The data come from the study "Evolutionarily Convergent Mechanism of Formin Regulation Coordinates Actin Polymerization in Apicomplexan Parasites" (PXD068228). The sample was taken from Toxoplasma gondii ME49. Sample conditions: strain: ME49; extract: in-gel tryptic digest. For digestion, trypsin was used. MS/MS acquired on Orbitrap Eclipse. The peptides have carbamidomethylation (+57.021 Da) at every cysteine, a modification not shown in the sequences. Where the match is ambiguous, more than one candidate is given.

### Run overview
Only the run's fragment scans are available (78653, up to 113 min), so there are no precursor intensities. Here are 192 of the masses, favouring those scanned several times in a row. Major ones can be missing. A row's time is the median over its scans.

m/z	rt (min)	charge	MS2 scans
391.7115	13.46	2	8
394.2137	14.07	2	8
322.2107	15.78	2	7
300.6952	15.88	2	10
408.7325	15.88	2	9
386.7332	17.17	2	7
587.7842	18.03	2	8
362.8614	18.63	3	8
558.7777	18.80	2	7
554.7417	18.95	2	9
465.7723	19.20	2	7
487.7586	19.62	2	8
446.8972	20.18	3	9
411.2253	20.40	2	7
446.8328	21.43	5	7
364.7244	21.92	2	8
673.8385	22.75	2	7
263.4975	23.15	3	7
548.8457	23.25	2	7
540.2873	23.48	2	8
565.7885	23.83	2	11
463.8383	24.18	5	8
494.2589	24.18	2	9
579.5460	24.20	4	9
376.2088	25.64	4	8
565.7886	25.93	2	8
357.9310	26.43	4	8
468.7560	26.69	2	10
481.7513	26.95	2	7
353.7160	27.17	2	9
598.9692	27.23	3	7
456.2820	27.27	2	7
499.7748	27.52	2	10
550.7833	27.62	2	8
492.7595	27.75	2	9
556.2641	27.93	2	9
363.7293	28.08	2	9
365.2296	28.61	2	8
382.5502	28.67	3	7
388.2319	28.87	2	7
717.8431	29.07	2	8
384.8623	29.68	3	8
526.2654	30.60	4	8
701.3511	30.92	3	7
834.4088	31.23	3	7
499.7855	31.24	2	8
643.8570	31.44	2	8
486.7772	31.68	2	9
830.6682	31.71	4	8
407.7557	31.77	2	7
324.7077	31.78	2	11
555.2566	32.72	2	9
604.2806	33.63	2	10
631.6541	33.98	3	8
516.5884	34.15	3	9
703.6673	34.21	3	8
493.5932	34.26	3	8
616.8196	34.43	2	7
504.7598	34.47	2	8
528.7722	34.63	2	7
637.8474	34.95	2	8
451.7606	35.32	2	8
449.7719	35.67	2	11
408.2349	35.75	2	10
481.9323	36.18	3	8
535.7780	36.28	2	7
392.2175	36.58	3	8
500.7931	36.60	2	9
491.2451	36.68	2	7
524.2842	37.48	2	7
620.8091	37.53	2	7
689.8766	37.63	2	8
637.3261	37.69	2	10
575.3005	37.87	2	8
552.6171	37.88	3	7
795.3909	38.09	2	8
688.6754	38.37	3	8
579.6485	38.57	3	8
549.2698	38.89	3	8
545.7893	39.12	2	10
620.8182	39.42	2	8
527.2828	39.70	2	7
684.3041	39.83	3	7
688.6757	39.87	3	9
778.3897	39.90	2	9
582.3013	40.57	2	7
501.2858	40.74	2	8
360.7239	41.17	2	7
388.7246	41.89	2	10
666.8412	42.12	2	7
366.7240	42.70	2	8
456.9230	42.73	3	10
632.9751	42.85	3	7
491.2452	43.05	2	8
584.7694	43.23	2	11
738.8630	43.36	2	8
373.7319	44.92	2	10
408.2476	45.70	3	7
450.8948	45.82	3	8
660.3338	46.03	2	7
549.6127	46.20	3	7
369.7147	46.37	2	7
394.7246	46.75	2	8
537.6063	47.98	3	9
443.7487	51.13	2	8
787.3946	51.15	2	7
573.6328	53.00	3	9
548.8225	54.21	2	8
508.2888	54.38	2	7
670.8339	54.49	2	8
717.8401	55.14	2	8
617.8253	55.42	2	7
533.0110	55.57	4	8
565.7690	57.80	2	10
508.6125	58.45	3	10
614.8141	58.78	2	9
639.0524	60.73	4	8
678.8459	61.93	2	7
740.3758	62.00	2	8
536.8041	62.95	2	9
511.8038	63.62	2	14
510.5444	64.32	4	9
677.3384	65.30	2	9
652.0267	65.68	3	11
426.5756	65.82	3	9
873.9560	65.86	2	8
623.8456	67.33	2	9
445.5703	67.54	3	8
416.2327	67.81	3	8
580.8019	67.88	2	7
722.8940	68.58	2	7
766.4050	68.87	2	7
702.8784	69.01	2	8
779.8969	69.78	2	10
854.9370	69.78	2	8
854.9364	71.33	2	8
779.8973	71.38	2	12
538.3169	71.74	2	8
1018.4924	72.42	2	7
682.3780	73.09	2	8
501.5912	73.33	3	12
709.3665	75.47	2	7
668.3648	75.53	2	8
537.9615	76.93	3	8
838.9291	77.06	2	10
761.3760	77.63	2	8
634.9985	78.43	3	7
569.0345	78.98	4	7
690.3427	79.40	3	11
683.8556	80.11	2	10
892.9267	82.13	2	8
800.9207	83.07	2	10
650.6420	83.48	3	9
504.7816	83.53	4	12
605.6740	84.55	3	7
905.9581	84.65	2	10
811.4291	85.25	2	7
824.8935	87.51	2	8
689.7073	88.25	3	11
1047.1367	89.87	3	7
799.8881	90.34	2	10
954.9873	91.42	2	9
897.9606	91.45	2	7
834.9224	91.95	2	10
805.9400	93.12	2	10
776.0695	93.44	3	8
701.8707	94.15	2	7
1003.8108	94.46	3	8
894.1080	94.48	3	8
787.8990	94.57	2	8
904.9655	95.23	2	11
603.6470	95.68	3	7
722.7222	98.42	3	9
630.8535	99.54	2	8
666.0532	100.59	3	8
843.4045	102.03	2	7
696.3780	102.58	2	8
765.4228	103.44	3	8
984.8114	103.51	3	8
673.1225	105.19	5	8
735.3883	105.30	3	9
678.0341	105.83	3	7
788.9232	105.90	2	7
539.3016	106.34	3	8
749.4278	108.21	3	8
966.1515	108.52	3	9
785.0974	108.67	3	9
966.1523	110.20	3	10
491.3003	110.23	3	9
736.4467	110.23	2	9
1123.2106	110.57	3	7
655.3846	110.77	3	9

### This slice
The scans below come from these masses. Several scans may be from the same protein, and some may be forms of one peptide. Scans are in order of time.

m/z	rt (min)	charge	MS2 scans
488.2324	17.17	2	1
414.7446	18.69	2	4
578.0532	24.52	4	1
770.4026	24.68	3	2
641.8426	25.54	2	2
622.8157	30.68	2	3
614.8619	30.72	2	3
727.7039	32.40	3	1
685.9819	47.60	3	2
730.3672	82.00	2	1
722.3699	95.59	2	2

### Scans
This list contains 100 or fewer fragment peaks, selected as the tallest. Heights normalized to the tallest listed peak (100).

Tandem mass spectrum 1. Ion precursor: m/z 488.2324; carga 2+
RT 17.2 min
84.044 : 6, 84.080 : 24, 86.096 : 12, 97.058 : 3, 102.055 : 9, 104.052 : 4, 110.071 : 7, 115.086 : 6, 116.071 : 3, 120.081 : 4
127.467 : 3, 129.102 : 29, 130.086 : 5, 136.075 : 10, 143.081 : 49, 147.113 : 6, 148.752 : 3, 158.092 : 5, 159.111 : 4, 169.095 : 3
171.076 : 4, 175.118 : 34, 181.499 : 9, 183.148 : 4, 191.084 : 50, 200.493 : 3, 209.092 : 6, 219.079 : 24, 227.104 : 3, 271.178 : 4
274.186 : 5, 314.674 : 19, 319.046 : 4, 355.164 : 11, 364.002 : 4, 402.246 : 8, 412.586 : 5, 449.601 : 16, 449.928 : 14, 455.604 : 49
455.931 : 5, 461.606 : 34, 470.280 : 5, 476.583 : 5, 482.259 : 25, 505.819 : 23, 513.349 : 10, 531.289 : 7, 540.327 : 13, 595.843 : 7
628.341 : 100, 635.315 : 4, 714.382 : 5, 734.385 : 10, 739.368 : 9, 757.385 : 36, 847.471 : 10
Candidate: SMEPEQVR
P(correct): 0.99
From: Replication factor C subunit 1 (TGME49_235170, S8GEA3)
Peak identities: imm E-H2O = 84.044 | imm E = 102.055 | imm M = 104.052 | y1-NH3+ = 158.092 | y1+ = 175.118 | a2+ = 191.084 | b2+ = 219.079 | y2+ = 274.186 | y5++ = 314.674 | internal PEQ = 355.164 | y3+ = 402.246 | y4+ = 531.289 | y5+ = 628.341 | y6-H2O+ = 739.368 | y6+ = 757.385

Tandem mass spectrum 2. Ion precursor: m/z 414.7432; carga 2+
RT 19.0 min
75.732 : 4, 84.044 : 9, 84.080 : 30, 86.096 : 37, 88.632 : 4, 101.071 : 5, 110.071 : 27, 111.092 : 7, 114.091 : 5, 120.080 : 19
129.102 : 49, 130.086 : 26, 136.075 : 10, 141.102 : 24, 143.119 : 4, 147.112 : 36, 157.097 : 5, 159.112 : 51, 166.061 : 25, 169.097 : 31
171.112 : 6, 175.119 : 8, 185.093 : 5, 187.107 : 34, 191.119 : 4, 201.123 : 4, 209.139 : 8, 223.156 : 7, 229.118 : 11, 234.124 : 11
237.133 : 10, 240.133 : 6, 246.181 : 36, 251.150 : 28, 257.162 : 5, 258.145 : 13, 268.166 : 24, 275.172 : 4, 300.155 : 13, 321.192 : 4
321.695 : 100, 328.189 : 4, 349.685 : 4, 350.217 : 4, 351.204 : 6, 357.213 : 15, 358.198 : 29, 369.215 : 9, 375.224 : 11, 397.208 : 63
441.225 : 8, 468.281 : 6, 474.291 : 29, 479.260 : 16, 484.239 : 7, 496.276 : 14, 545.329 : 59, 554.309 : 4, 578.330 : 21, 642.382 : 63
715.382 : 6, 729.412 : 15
Candidate: VSPAVEVK
P(correct): 0.99
From: Replication factor C subunit 1 (TGME49_235170, S8GEA3)
Peak identities: imm E-H2O = 84.044 | imm K-NH3 = 84.080 | y1-H2O+ = 129.102 | y1-NH3+ = 130.086 | internal AV-CO = 143.119 | y1+ = 147.112 | internal SP-CO = 157.097 | a2+ = 159.112 | b2-H2O+ = 169.097 | internal AV = 171.112 | internal SP = 185.093 | b2+ = 187.107 | internal VE-CO = 201.123 | internal VE = 229.118 | y2+ = 246.181 | internal PAV = 268.166 | internal AVE = 300.155 | y6++ = 321.695 | internal VEV = 328.189 | y3-H2O+ = 357.213 | y3-NH3+ = 358.198 | y3+ = 375.224 | internal PAVE = 397.208 | y4+ = 474.291 | internal PAVEV = 496.276 | y5+ = 545.329 | y6+ = 642.382 | y7+ = 729.412
Likely co-fragmented peptide: IHVGFQK, 2+, precursor 414.74. Ions: b2+ = 251.150 | y2+ = 275.172 | b3+ = 350.217 | y4+ = 479.260 | b5+ = 554.309 | y5+ = 578.330

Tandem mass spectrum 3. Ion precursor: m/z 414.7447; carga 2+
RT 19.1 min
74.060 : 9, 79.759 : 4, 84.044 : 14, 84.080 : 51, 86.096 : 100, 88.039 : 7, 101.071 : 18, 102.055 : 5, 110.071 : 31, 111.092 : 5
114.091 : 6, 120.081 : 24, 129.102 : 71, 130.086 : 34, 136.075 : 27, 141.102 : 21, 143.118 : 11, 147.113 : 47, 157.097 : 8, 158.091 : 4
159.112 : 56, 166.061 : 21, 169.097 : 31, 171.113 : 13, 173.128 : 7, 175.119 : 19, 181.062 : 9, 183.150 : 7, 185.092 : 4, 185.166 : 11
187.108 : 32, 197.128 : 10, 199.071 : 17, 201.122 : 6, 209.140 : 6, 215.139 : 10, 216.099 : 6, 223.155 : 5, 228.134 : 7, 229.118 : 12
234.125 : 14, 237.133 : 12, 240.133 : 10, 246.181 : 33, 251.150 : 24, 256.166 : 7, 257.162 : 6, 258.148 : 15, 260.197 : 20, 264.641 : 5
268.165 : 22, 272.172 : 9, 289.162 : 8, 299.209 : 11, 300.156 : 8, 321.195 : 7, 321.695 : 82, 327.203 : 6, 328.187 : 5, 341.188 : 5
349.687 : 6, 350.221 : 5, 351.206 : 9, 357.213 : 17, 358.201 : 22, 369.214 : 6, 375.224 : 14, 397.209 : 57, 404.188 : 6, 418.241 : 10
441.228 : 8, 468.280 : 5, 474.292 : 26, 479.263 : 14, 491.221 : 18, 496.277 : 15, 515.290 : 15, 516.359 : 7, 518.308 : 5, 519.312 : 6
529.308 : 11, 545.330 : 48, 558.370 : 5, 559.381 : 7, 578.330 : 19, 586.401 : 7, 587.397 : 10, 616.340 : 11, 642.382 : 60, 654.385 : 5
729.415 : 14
The same precursor as scan 2 and at about the same time. The peaks in common include that scan's y1+, y2+, y3+, y4+, y5+, y6+, y6++ and y7+.
Candidate: VSPAVEVK
P(correct): 0.99
From: Replication factor C subunit 1 (TGME49_235170, S8GEA3)
Peak identities: imm E-H2O = 84.044 | imm K-NH3 = 84.080 | imm E = 102.055 | y1-H2O+ = 129.102 | y1-NH3+ = 130.086 | y1+ = 147.113 | a2+ = 159.112 | b2-H2O+ = 169.097 | b2+ = 187.108 | y2+ = 246.181 | a3+ = 256.166 | internal PAV = 268.165 | internal AVE = 300.156 | y6++ = 321.695 | internal VEV = 328.187 | y3-H2O+ = 357.213 | y3-NH3+ = 358.201 | y3+ = 375.224 | internal PAVE = 397.209 | y4+ = 474.292 | internal PAVEV = 496.277 | y5+ = 545.330 | y6+ = 642.382 | y7+ = 729.415

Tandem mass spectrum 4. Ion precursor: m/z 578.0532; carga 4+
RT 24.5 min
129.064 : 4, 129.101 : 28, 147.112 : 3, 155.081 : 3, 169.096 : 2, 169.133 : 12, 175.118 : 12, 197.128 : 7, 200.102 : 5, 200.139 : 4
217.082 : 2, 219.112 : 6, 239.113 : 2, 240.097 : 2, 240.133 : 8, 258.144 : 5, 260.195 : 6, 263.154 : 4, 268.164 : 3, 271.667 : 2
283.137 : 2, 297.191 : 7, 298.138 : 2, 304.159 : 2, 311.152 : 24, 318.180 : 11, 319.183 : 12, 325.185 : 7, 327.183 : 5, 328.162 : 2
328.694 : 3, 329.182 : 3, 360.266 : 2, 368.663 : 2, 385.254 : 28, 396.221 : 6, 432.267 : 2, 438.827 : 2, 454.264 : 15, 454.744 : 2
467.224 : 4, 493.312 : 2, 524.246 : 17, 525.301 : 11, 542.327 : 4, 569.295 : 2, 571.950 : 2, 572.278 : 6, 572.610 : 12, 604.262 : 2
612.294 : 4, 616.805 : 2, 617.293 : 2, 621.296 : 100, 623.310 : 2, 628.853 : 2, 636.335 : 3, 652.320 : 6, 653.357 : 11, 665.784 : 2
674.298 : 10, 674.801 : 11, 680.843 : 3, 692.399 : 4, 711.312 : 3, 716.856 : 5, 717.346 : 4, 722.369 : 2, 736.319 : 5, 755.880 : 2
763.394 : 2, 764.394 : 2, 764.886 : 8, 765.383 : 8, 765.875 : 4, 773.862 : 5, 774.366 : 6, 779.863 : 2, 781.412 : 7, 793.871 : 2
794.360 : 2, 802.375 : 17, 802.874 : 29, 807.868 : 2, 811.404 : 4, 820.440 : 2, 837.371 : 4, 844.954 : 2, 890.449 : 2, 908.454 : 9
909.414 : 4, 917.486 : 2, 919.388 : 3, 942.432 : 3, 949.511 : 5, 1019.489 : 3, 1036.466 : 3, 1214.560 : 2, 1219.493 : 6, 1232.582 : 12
Candidate: KEPVAQQPAKPVQATDPGYER
P(correct): 0.99
From: Replication factor C subunit 1 (TGME49_235170, S8GEA3)
Peak identities: internal PG = 155.081 | b3-H2O++ = 169.096 | internal PV-CO = 169.133 | y1+ = 175.118 | internal PV = 197.128 | internal AQ = 200.102 | internal AK = 200.139 | internal TD = 217.082 | b2-H2O+ = 240.133 | b2+ = 258.144 | b5++ = 263.154 | internal PVA = 268.164 | internal PAK = 297.191 | y2+ = 304.159 | y5++ = 311.152 | b6-H2O++ = 318.180 | internal PVQ = 325.185 | b6++ = 327.183 | internal AQQ = 328.162 | y6++ = 368.663 | internal PVAQ = 396.221 | b4+ = 454.264 | y3+ = 467.224 | internal PAKPV = 493.312 | y4+ = 524.246 | b5+ = 525.301 | y5-NH3+ = 604.262 | internal PVQATD = 612.294 | y11++ = 616.805 | y5+ = 621.296 | b12-NH3++ = 628.853 | b6-NH3+ = 636.335 | b6+ = 653.357 | y12++ = 680.843 | y6+ = 736.319 | y14-H2O++ = 755.880 | b7-NH3+ = 764.394 | y14++ = 764.886 | y14++ iso1 = 765.383 | b7+ = 781.412 | y7+ = 837.371 | b16++ = 844.954 | b9+ = 949.511 | y9+ = 1036.466 | y11-H2O+ = 1214.560 | y11+ = 1232.582

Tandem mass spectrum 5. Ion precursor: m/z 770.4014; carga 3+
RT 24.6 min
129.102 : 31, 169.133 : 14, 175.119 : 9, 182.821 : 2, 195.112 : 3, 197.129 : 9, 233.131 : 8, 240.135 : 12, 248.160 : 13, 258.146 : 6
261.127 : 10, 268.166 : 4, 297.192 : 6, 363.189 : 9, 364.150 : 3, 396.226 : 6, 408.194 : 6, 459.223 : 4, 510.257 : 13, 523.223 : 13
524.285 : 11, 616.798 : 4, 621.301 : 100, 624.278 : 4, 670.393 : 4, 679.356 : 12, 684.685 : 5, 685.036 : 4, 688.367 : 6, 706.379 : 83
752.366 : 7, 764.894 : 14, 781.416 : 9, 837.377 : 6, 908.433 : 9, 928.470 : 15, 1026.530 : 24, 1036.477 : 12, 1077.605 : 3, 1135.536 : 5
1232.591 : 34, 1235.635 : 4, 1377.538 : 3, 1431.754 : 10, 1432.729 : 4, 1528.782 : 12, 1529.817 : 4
Same neutral mass as scan 4, at another charge and at about the same time. The peaks in common include that scan's b7+, y1+, y5+, y7+, y9+, y11+, y11++ and y14++.
Candidate: KEPVAQQPAKPVQATDPGYER
P(correct): 0.90
From: Replication factor C subunit 1 (TGME49_235170, S8GEA3)
Peak identities: internal PV-CO = 169.133 | y1+ = 175.119 | internal PV = 197.129 | b2-H2O+ = 240.135 | b2+ = 258.146 | internal PVA = 268.166 | internal PAK = 297.192 | internal PVAQ = 396.226 | internal PVAQQ = 524.285 | y11++ = 616.798 | y5+ = 621.301 | y19+++ = 684.685 | y14++ = 764.894 | b7+ = 781.416 | y7+ = 837.377 | y17++ = 928.470 | y19++ = 1026.530 | y9+ = 1036.477 | b10+ = 1077.605 | y10+ = 1135.536 | y11+ = 1232.591 | y14+ = 1528.782

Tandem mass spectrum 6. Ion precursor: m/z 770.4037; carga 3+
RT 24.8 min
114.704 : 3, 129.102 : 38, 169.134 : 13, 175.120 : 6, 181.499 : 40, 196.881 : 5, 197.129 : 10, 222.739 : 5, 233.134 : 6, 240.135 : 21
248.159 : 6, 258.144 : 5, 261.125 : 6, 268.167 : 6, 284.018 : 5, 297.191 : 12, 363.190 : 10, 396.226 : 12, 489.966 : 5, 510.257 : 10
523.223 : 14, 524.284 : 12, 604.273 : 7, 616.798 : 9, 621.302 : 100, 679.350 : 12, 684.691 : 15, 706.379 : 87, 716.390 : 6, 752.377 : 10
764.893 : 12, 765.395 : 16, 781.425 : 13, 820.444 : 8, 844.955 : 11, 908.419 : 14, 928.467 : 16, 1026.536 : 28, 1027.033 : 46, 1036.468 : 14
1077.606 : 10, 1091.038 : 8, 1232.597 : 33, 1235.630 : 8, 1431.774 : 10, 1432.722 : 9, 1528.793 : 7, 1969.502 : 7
The same neutral mass as scan 4, at another charge and at about the same time. Recurring here: scan 4's b7+, b16++, y1+, y5+, y9+, y11+, y11++ and y14++.
Candidate: KEPVAQQPAKPVQATDPGYER
P(correct): 0.90
From: Replication factor C subunit 1 (TGME49_235170, S8GEA3)
Peak identities: internal PV-CO = 169.134 | y1+ = 175.120 | internal PV = 197.129 | b2-H2O+ = 240.135 | b2+ = 258.144 | internal PVA = 268.167 | internal PAK = 297.191 | internal PVAQ = 396.226 | internal PVAQQ = 524.284 | y5-NH3+ = 604.273 | y11++ = 616.798 | y5+ = 621.302 | y19+++ = 684.691 | y14++ = 764.893 | y14++ iso1 = 765.395 | b7+ = 781.425 | b16++ = 844.955 | y8+ = 908.419 | y17++ = 928.467 | y19++ = 1026.536 | y19++ iso1 = 1027.033 | y9+ = 1036.468 | b10+ = 1077.606 | y20++ = 1091.038 | y11+ = 1232.597 | y14+ = 1528.793

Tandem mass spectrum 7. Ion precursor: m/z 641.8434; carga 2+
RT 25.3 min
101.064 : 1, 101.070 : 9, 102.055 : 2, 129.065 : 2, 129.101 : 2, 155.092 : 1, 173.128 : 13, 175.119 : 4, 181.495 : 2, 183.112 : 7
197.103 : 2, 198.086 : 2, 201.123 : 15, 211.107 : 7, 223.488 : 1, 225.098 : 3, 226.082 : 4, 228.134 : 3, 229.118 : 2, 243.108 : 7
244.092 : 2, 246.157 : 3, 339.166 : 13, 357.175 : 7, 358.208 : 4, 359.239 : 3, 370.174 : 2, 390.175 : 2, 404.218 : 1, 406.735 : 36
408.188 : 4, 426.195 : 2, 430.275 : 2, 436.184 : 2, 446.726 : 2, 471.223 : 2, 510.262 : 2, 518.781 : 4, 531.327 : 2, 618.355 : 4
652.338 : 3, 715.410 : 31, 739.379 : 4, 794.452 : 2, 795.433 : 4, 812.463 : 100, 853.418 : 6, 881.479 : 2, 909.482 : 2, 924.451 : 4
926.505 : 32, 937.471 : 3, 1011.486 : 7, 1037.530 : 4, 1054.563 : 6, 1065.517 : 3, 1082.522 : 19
Candidate: EVQNPPSTAIAR
P(correct): 0.99
From: Replication factor C subunit 1 (TGME49_235170, S8GEA3)
Peak identities: imm Q = 101.070 | a1+ = 102.055 | y1+ = 175.119 | a2+ = 201.123 | b2-H2O+ = 211.107 | internal VQ = 228.134 | b2+ = 229.118 | internal QN = 243.108 | y2+ = 246.157 | b3-H2O+ = 339.166 | b3+ = 357.175 | y7++ = 358.208 | y3+ = 359.239 | y8++ = 406.735 | y4+ = 430.275 | b4+ = 471.223 | y10-H2O++ = 518.781 | y5+ = 531.327 | y6+ = 618.355 | y7+ = 715.410 | y8-H2O+ = 794.452 | y8-NH3+ = 795.433 | y8+ = 812.463 | y9-NH3+ = 909.482 | b9+ = 924.451 | y9+ = 926.505 | b10+ = 1037.530 | y10+ = 1054.563
Likely co-fragmented peptide: TVASANSTFSAAR, 2+, precursor 641.82. Ions: y6+ = 652.338 | y8+ = 853.418 | y10+ = 1011.486 | y11+ = 1082.522

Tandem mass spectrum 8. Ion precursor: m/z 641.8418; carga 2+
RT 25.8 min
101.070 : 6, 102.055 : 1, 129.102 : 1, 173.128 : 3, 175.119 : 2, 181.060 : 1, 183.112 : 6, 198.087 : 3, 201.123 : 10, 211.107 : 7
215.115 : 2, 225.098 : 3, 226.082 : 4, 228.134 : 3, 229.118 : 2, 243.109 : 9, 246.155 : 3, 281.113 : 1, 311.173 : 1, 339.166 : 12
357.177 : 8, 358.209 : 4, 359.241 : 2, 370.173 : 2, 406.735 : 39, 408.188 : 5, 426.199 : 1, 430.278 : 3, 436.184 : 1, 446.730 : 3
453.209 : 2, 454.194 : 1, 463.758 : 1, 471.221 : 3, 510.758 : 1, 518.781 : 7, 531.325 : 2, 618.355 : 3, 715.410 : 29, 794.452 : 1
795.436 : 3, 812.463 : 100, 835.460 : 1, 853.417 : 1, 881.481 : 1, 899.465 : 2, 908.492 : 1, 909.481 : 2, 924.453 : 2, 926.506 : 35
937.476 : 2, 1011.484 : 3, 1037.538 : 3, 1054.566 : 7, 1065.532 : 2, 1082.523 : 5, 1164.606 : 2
The same precursor as scan 7. Shared peaks include that scan's y5+, y6+, y7+, y7++, y8+, y8++, y9+ and y10+.
Candidate: EVQNPPSTAIAR
P(correct): 0.99
From: Replication factor C subunit 1 (TGME49_235170, S8GEA3)
Peak identities: imm Q = 101.070 | a1+ = 102.055 | y1+ = 175.119 | a2+ = 201.123 | b2-H2O+ = 211.107 | internal QN-CO = 215.115 | internal VQ = 228.134 | b2+ = 229.118 | internal QN = 243.109 | y2+ = 246.155 | b3-H2O+ = 339.166 | b3+ = 357.177 | y7++ = 358.209 | y3+ = 359.241 | y8++ = 406.735 | y4+ = 430.278 | b4-H2O+ = 453.209 | b4-NH3+ = 454.194 | y9++ = 463.758 | b4+ = 471.221 | y10-H2O++ = 518.781 | y5+ = 531.325 | y6+ = 618.355 | y7+ = 715.410 | y8-H2O+ = 794.452 | y8-NH3+ = 795.436 | y8+ = 812.463 | y9-H2O+ = 908.492 | y9-NH3+ = 909.481 | y9+ = 926.506 | y10+ = 1054.566
Likely co-fragmented peptide: TVASANSTFSAAR, 2+, precursor 641.82. Ions: y8+ = 853.417 | y9+ = 924.453 | y10+ = 1011.484 | y11+ = 1082.523

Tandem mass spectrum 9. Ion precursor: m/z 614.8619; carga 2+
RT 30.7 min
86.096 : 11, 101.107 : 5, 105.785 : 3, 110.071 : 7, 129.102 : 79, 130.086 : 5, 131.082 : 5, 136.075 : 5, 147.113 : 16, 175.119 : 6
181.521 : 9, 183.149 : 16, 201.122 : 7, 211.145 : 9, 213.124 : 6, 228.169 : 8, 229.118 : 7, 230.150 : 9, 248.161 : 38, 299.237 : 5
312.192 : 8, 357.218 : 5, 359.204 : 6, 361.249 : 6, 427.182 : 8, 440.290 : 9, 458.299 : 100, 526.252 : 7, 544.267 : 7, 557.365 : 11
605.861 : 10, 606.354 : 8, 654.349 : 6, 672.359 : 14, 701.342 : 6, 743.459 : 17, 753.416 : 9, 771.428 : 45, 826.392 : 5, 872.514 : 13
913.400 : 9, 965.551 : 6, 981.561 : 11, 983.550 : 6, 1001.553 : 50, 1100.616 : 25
Candidate: KVEESVVPLTK
P(correct): 0.99
From: Replication factor C subunit 1 (TGME49_235170, S8GEA3)
Peak identities: imm L/I = 86.096 | a1+ = 101.107 | y1-H2O+ = 129.102 | y1-NH3+ = 130.086 | y1+ = 147.113 | internal VE-CO = 201.122 | b2-NH3+ = 211.145 | b2+ = 228.169 | internal VE = 229.118 | y2-H2O+ = 230.150 | y2+ = 248.161 | internal PLT = 312.192 | b3+ = 357.218 | y3+ = 361.249 | y4-H2O+ = 440.290 | y4+ = 458.299 | y5+ = 557.365 | prec-H2O++ = 605.861 | prec-NH3++ = 606.354 | b6-H2O+ = 654.349 | b6+ = 672.359 | y7+ = 743.459 | b7-H2O+ = 753.416 | b7+ = 771.428 | y8+ = 872.514 | b9+ = 981.561 | y9-H2O+ = 983.550 | y9+ = 1001.553 | y10+ = 1100.616

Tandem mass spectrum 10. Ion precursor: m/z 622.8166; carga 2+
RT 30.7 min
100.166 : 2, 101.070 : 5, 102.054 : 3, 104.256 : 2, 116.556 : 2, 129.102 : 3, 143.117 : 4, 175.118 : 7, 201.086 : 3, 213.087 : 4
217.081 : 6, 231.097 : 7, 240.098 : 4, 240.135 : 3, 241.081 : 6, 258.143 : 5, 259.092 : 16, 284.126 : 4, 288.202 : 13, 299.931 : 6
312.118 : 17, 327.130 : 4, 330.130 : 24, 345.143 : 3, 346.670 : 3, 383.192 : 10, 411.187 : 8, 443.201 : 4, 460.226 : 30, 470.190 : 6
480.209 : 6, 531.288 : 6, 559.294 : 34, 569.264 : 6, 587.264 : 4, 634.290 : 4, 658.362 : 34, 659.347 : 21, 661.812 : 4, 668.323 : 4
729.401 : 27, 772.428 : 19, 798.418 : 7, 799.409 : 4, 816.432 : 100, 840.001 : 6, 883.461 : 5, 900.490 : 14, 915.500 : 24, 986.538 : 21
Candidate: EEAVSAVVGNGGR
P(correct): 0.99
From: Replication factor C subunit 1 (TGME49_235170, S8GEA3)
Peak identities: a1+ = 102.054 | y1+ = 175.118 | internal EA = 201.086 | a2+ = 231.097 | internal AVS-H2O = 240.135 | b2-H2O+ = 241.081 | internal AVS = 258.143 | b2+ = 259.092 | b3-H2O+ = 312.118 | b3+ = 330.130 | b4-H2O+ = 411.187 | y5-NH3+ = 443.201 | y5+ = 460.226 | y6+ = 559.294 | b6+ = 587.264 | y7+ = 658.362 | b7-H2O+ = 668.323 | y8+ = 729.401 | y9-H2O+ = 798.418 | y9-NH3+ = 799.409 | y9+ = 816.432 | y10+ = 915.500 | y11+ = 986.538

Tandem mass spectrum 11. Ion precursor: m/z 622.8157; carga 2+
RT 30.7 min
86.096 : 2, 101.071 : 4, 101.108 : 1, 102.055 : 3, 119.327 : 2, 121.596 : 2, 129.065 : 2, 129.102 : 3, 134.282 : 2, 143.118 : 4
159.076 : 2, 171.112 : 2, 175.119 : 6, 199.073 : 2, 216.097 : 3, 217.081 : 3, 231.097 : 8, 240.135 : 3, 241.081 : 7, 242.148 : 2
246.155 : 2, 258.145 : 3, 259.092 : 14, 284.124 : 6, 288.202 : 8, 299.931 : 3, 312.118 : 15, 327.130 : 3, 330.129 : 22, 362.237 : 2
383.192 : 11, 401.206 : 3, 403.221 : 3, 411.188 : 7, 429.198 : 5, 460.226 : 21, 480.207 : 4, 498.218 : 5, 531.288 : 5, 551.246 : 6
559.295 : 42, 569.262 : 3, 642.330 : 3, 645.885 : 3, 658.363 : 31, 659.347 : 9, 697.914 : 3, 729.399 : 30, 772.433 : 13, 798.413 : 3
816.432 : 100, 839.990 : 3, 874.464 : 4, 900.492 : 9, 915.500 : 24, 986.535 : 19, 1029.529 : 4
Same precursor as scan 10 and at about the same time. The peaks in common include scan 10's y1+, y5+, y6+, y7+, y8+, y9+, y10+ and y11+.
Candidate: EEAVSAVVGNGGR
P(correct): 0.99
From: Replication factor C subunit 1 (TGME49_235170, S8GEA3)
Peak identities: a1+ = 102.055 | internal AV-CO = 143.118 | internal SA = 159.076 | internal AV = 171.112 | y1+ = 175.119 | a2+ = 231.097 | internal AVS-H2O = 240.135 | b2-H2O+ = 241.081 | internal AVS = 258.145 | b2+ = 259.092 | b3-H2O+ = 312.118 | b3+ = 330.129 | b4-H2O+ = 411.188 | b4+ = 429.198 | y5+ = 460.226 | b5-H2O+ = 498.218 | y6+ = 559.295 | b6-H2O+ = 569.262 | y7+ = 658.363 | y8+ = 729.399 | y9+ = 816.432 | y10+ = 915.500 | y11+ = 986.535

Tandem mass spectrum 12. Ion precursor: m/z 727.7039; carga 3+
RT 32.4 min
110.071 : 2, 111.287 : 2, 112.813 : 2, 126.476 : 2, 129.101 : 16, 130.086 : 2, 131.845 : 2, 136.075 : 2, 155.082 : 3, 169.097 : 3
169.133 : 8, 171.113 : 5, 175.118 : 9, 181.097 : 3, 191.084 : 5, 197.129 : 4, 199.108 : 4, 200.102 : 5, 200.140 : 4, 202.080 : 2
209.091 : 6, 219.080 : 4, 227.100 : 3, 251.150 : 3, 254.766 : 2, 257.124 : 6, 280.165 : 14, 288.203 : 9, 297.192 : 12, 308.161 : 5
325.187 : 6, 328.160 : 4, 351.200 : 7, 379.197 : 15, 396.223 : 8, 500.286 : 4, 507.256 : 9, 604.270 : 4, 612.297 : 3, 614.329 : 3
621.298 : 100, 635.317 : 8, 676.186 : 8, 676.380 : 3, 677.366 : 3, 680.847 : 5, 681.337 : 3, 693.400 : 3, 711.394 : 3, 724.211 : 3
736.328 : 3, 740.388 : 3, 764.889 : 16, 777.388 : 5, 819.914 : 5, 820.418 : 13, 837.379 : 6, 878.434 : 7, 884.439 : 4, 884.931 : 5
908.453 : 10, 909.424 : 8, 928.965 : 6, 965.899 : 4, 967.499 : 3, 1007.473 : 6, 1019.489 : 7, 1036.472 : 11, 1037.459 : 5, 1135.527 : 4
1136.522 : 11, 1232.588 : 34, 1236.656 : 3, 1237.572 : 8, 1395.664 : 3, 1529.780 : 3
Compared with scan 5, the neutral mass is about 128.09 Da lighter. The peaks in common include that scan's y1+, y5+, y7+, y9+, y10+, y11+ and y14++.
Candidate: EPVAQQPAKPVQATDPGYER
P(correct): 0.99
From: Replication factor C subunit 1 (TGME49_235170, S8GEA3)
Peak identities: imm Y = 136.075 | internal PG = 155.082 | internal PA = 169.097 | internal PV-CO = 169.133 | internal VA = 171.113 | y1+ = 175.118 | internal PV = 197.129 | a2+ = 199.108 | internal AQ = 200.102 | internal AK = 200.140 | b2-H2O+ = 209.091 | b2+ = 227.100 | internal QQ = 257.124 | internal PAK = 297.192 | b3-H2O+ = 308.161 | internal PVQ = 325.187 | internal AQQ = 328.160 | b4-H2O+ = 379.197 | internal PVAQ = 396.223 | b5-H2O+ = 507.256 | y5-NH3+ = 604.270 | internal PVQATD = 612.297 | y5+ = 621.298 | b6-H2O+ = 635.317 | y12++ = 680.847 | y6+ = 736.328 | y14++ = 764.889 | y15-H2O++ = 819.914 | b16-H2O++ = 820.418 | y7+ = 837.379 | y16-NH3++ = 884.439 | y9+ = 1036.472 | y10+ = 1135.527 | y11+ = 1232.588

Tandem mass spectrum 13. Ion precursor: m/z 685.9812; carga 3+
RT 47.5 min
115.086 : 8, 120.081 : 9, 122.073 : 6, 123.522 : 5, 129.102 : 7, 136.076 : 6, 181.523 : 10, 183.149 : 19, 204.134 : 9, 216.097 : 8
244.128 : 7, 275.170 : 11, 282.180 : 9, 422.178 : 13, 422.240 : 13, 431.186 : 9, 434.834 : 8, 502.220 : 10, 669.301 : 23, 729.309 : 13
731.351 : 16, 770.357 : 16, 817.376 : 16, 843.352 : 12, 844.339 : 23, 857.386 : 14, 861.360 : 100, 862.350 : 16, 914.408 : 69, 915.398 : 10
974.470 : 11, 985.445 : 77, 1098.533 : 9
Candidate: DKEEGSTNPLAGSTSCFAGK
P(correct): 0.99
From: Replication factor C subunit 1 (TGME49_235170, S8GEA3)
Peak identities: imm F = 120.081 | y1-H2O+ = 129.102 | y2+ = 204.134 | internal TN = 216.097 | b2+ = 244.128 | y3+ = 275.170 | internal PLA = 282.180 | b8-H2O++ = 422.178 | y4+ = 422.240 | b8++ = 431.186 | b4+ = 502.220 | y6+ = 669.301 | b7-H2O+ = 729.309 | y7+ = 770.357 | b8-H2O+ = 843.352 | b8-NH3+ = 844.339 | y8+ = 857.386 | b8+ = 861.360 | y9+ = 914.408 | y10+ = 985.445 | y11+ = 1098.533

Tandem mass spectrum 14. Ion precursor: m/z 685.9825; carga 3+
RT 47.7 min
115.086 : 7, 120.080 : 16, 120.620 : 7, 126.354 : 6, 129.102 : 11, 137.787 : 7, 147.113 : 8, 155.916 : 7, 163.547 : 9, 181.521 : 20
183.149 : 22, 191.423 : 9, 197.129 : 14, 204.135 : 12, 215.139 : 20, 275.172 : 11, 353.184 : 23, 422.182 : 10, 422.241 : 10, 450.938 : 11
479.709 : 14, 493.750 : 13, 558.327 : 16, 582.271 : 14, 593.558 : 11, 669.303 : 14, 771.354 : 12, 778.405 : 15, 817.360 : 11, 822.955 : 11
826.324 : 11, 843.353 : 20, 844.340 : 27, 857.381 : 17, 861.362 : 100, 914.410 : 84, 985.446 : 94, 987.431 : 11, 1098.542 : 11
The same precursor as scan 13 and at about the same time. The peaks in common include scan 13's y2+, y3+, y4+, y6+, y8+, y9+, y10+ and y11+.
Candidate: DKEEGSTNPLAGSTSCFAGK
P(correct): 0.99
From: Replication factor C subunit 1 (TGME49_235170, S8GEA3)
Peak identities: imm F = 120.080 | y1-H2O+ = 129.102 | y1+ = 147.113 | y2+ = 204.135 | y3+ = 275.172 | b8-H2O++ = 422.182 | y4+ = 422.241 | b9++ = 479.709 | y5+ = 582.271 | y6+ = 669.303 | b8-H2O+ = 843.353 | b8-NH3+ = 844.340 | y8+ = 857.381 | b8+ = 861.362 | y9+ = 914.410 | y10+ = 985.446 | y11+ = 1098.542

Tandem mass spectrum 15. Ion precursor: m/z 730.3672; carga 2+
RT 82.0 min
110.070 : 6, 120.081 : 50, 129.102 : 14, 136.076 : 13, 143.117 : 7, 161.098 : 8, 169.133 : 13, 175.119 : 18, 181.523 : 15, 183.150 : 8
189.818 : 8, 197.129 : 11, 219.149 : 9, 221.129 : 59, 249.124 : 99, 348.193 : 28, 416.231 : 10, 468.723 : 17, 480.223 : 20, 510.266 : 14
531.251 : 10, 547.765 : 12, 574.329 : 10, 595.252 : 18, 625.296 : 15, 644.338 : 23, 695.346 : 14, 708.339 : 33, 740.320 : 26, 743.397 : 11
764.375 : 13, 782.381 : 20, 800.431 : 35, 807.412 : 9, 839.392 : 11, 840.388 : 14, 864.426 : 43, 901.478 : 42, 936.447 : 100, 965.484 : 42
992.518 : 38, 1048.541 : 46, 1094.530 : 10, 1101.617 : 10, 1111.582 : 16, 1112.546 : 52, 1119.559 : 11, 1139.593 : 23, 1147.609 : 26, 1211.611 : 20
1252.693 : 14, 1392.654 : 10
Candidate: TFVFTGVLDSM[Oxidation]AR
P(correct): 0.99
From: Replication factor C subunit 1 (TGME49_235170, S8GEA3)
Peak identities: imm F = 120.081 | y1+ = 175.119 | a2+ = 221.129 | b2+ = 249.124 | b3+ = 348.193 | y4+ = 480.223 | y5-CH4SO+ = 531.251 | y10-H2O++ = 547.765 | y5+ = 595.252 | y6-CH4SO+ = 644.338 | y6+ = 708.339 | y8-CH4SO+ = 800.431 | y7+ = 807.412 | y8+ = 864.426 | y9-CH4SO+ = 901.478 | y9+ = 965.484 | y10-CH4SO+ = 1048.541 | y10-H2O+ = 1094.530 | y10+ = 1112.546 | y11-CH4SO+ = 1147.609 | y11+ = 1211.611

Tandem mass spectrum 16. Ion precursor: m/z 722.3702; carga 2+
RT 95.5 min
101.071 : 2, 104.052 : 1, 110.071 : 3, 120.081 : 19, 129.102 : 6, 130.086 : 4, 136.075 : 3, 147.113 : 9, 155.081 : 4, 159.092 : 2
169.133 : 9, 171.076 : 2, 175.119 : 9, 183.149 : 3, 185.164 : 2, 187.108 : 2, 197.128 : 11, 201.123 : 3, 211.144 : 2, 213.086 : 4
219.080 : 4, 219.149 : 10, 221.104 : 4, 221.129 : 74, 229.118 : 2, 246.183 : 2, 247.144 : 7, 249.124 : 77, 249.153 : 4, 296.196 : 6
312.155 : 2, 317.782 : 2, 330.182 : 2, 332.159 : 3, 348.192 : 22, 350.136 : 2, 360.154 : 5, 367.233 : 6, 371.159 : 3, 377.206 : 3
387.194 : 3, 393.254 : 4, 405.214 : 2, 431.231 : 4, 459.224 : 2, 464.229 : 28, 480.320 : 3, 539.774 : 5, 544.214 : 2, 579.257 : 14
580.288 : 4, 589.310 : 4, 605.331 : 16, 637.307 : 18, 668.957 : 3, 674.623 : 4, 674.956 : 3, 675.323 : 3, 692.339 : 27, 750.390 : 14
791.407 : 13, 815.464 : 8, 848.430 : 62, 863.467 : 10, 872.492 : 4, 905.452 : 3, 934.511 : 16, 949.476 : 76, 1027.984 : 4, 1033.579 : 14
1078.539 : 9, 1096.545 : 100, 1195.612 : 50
Compared with scan 15, the neutral mass is about 15.99 Da lighter. The peaks in common include scan 15's b2+, b3+ and y1+. Shifted by that mass: scan 15's y4+ to 464.229, y5+ to 579.257, y6+ to 692.339, y7+ to 791.407, y8+ to 848.430.
Candidate: TFVFTGVLDSMAR
P(correct): 0.99
From: Replication factor C subunit 1 (TGME49_235170, S8GEA3)
Peak identities: imm M = 104.052 | imm F = 120.081 | y1+ = 175.119 | internal LD-CO = 201.123 | internal SM = 219.080 | internal FV-CO = 219.149 | a2+ = 221.129 | internal LD = 229.118 | internal FV = 247.144 | b2+ = 249.124 | b3-H2O+ = 330.182 | b3+ = 348.192 | internal VFTG = 405.214 | y4+ = 464.229 | y10-H2O++ = 539.774 | y5+ = 579.257 | y11-H2O++ = 589.310 | y6+ = 692.339 | y7+ = 791.407 | y8+ = 848.430 | y9+ = 949.476 | y10-H2O+ = 1078.539 | y10+ = 1096.545 | y11+ = 1195.612

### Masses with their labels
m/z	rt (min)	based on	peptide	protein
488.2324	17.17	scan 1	SMEPEQVR	Replication factor C subunit 1 (S8GEA3)
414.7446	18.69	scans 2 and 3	VSPAVEVK	Replication factor C subunit 1 (S8GEA3)
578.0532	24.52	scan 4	KEPVAQQPAKPVQATDPGYER	Replication factor C subunit 1 (S8GEA3)
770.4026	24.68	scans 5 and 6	KEPVAQQPAKPVQATDPGYER	Replication factor C subunit 1 (S8GEA3)
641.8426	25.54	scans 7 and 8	EVQNPPSTAIAR	Replication factor C subunit 1 (S8GEA3)
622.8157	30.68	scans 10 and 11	EEAVSAVVGNGGR	Replication factor C subunit 1 (S8GEA3)
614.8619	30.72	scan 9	KVEESVVPLTK	Replication factor C subunit 1 (S8GEA3)
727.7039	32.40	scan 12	EPVAQQPAKPVQATDPGYER	Replication factor C subunit 1 (S8GEA3)
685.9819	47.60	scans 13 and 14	DKEEGSTNPLAGSTSCFAGK	Replication factor C subunit 1 (S8GEA3)
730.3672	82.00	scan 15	TFVFTGVLDSM[Oxidation]AR	Replication factor C subunit 1 (S8GEA3)
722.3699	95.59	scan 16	TFVFTGVLDSMAR	Replication factor C subunit 1 (S8GEA3)

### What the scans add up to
- Scans 1, 2, 3, 4, 5, 6, 7, 8, 9, 10, 11, 12, 13, 14, 15 and 16: 9 peptides of Replication factor C subunit 1 (TGME49_235170, S8GEA3). These scans cover residues 65-85, 156-163, 283-290, 367-378, 439-449 and 451-496 of its 1260 residues.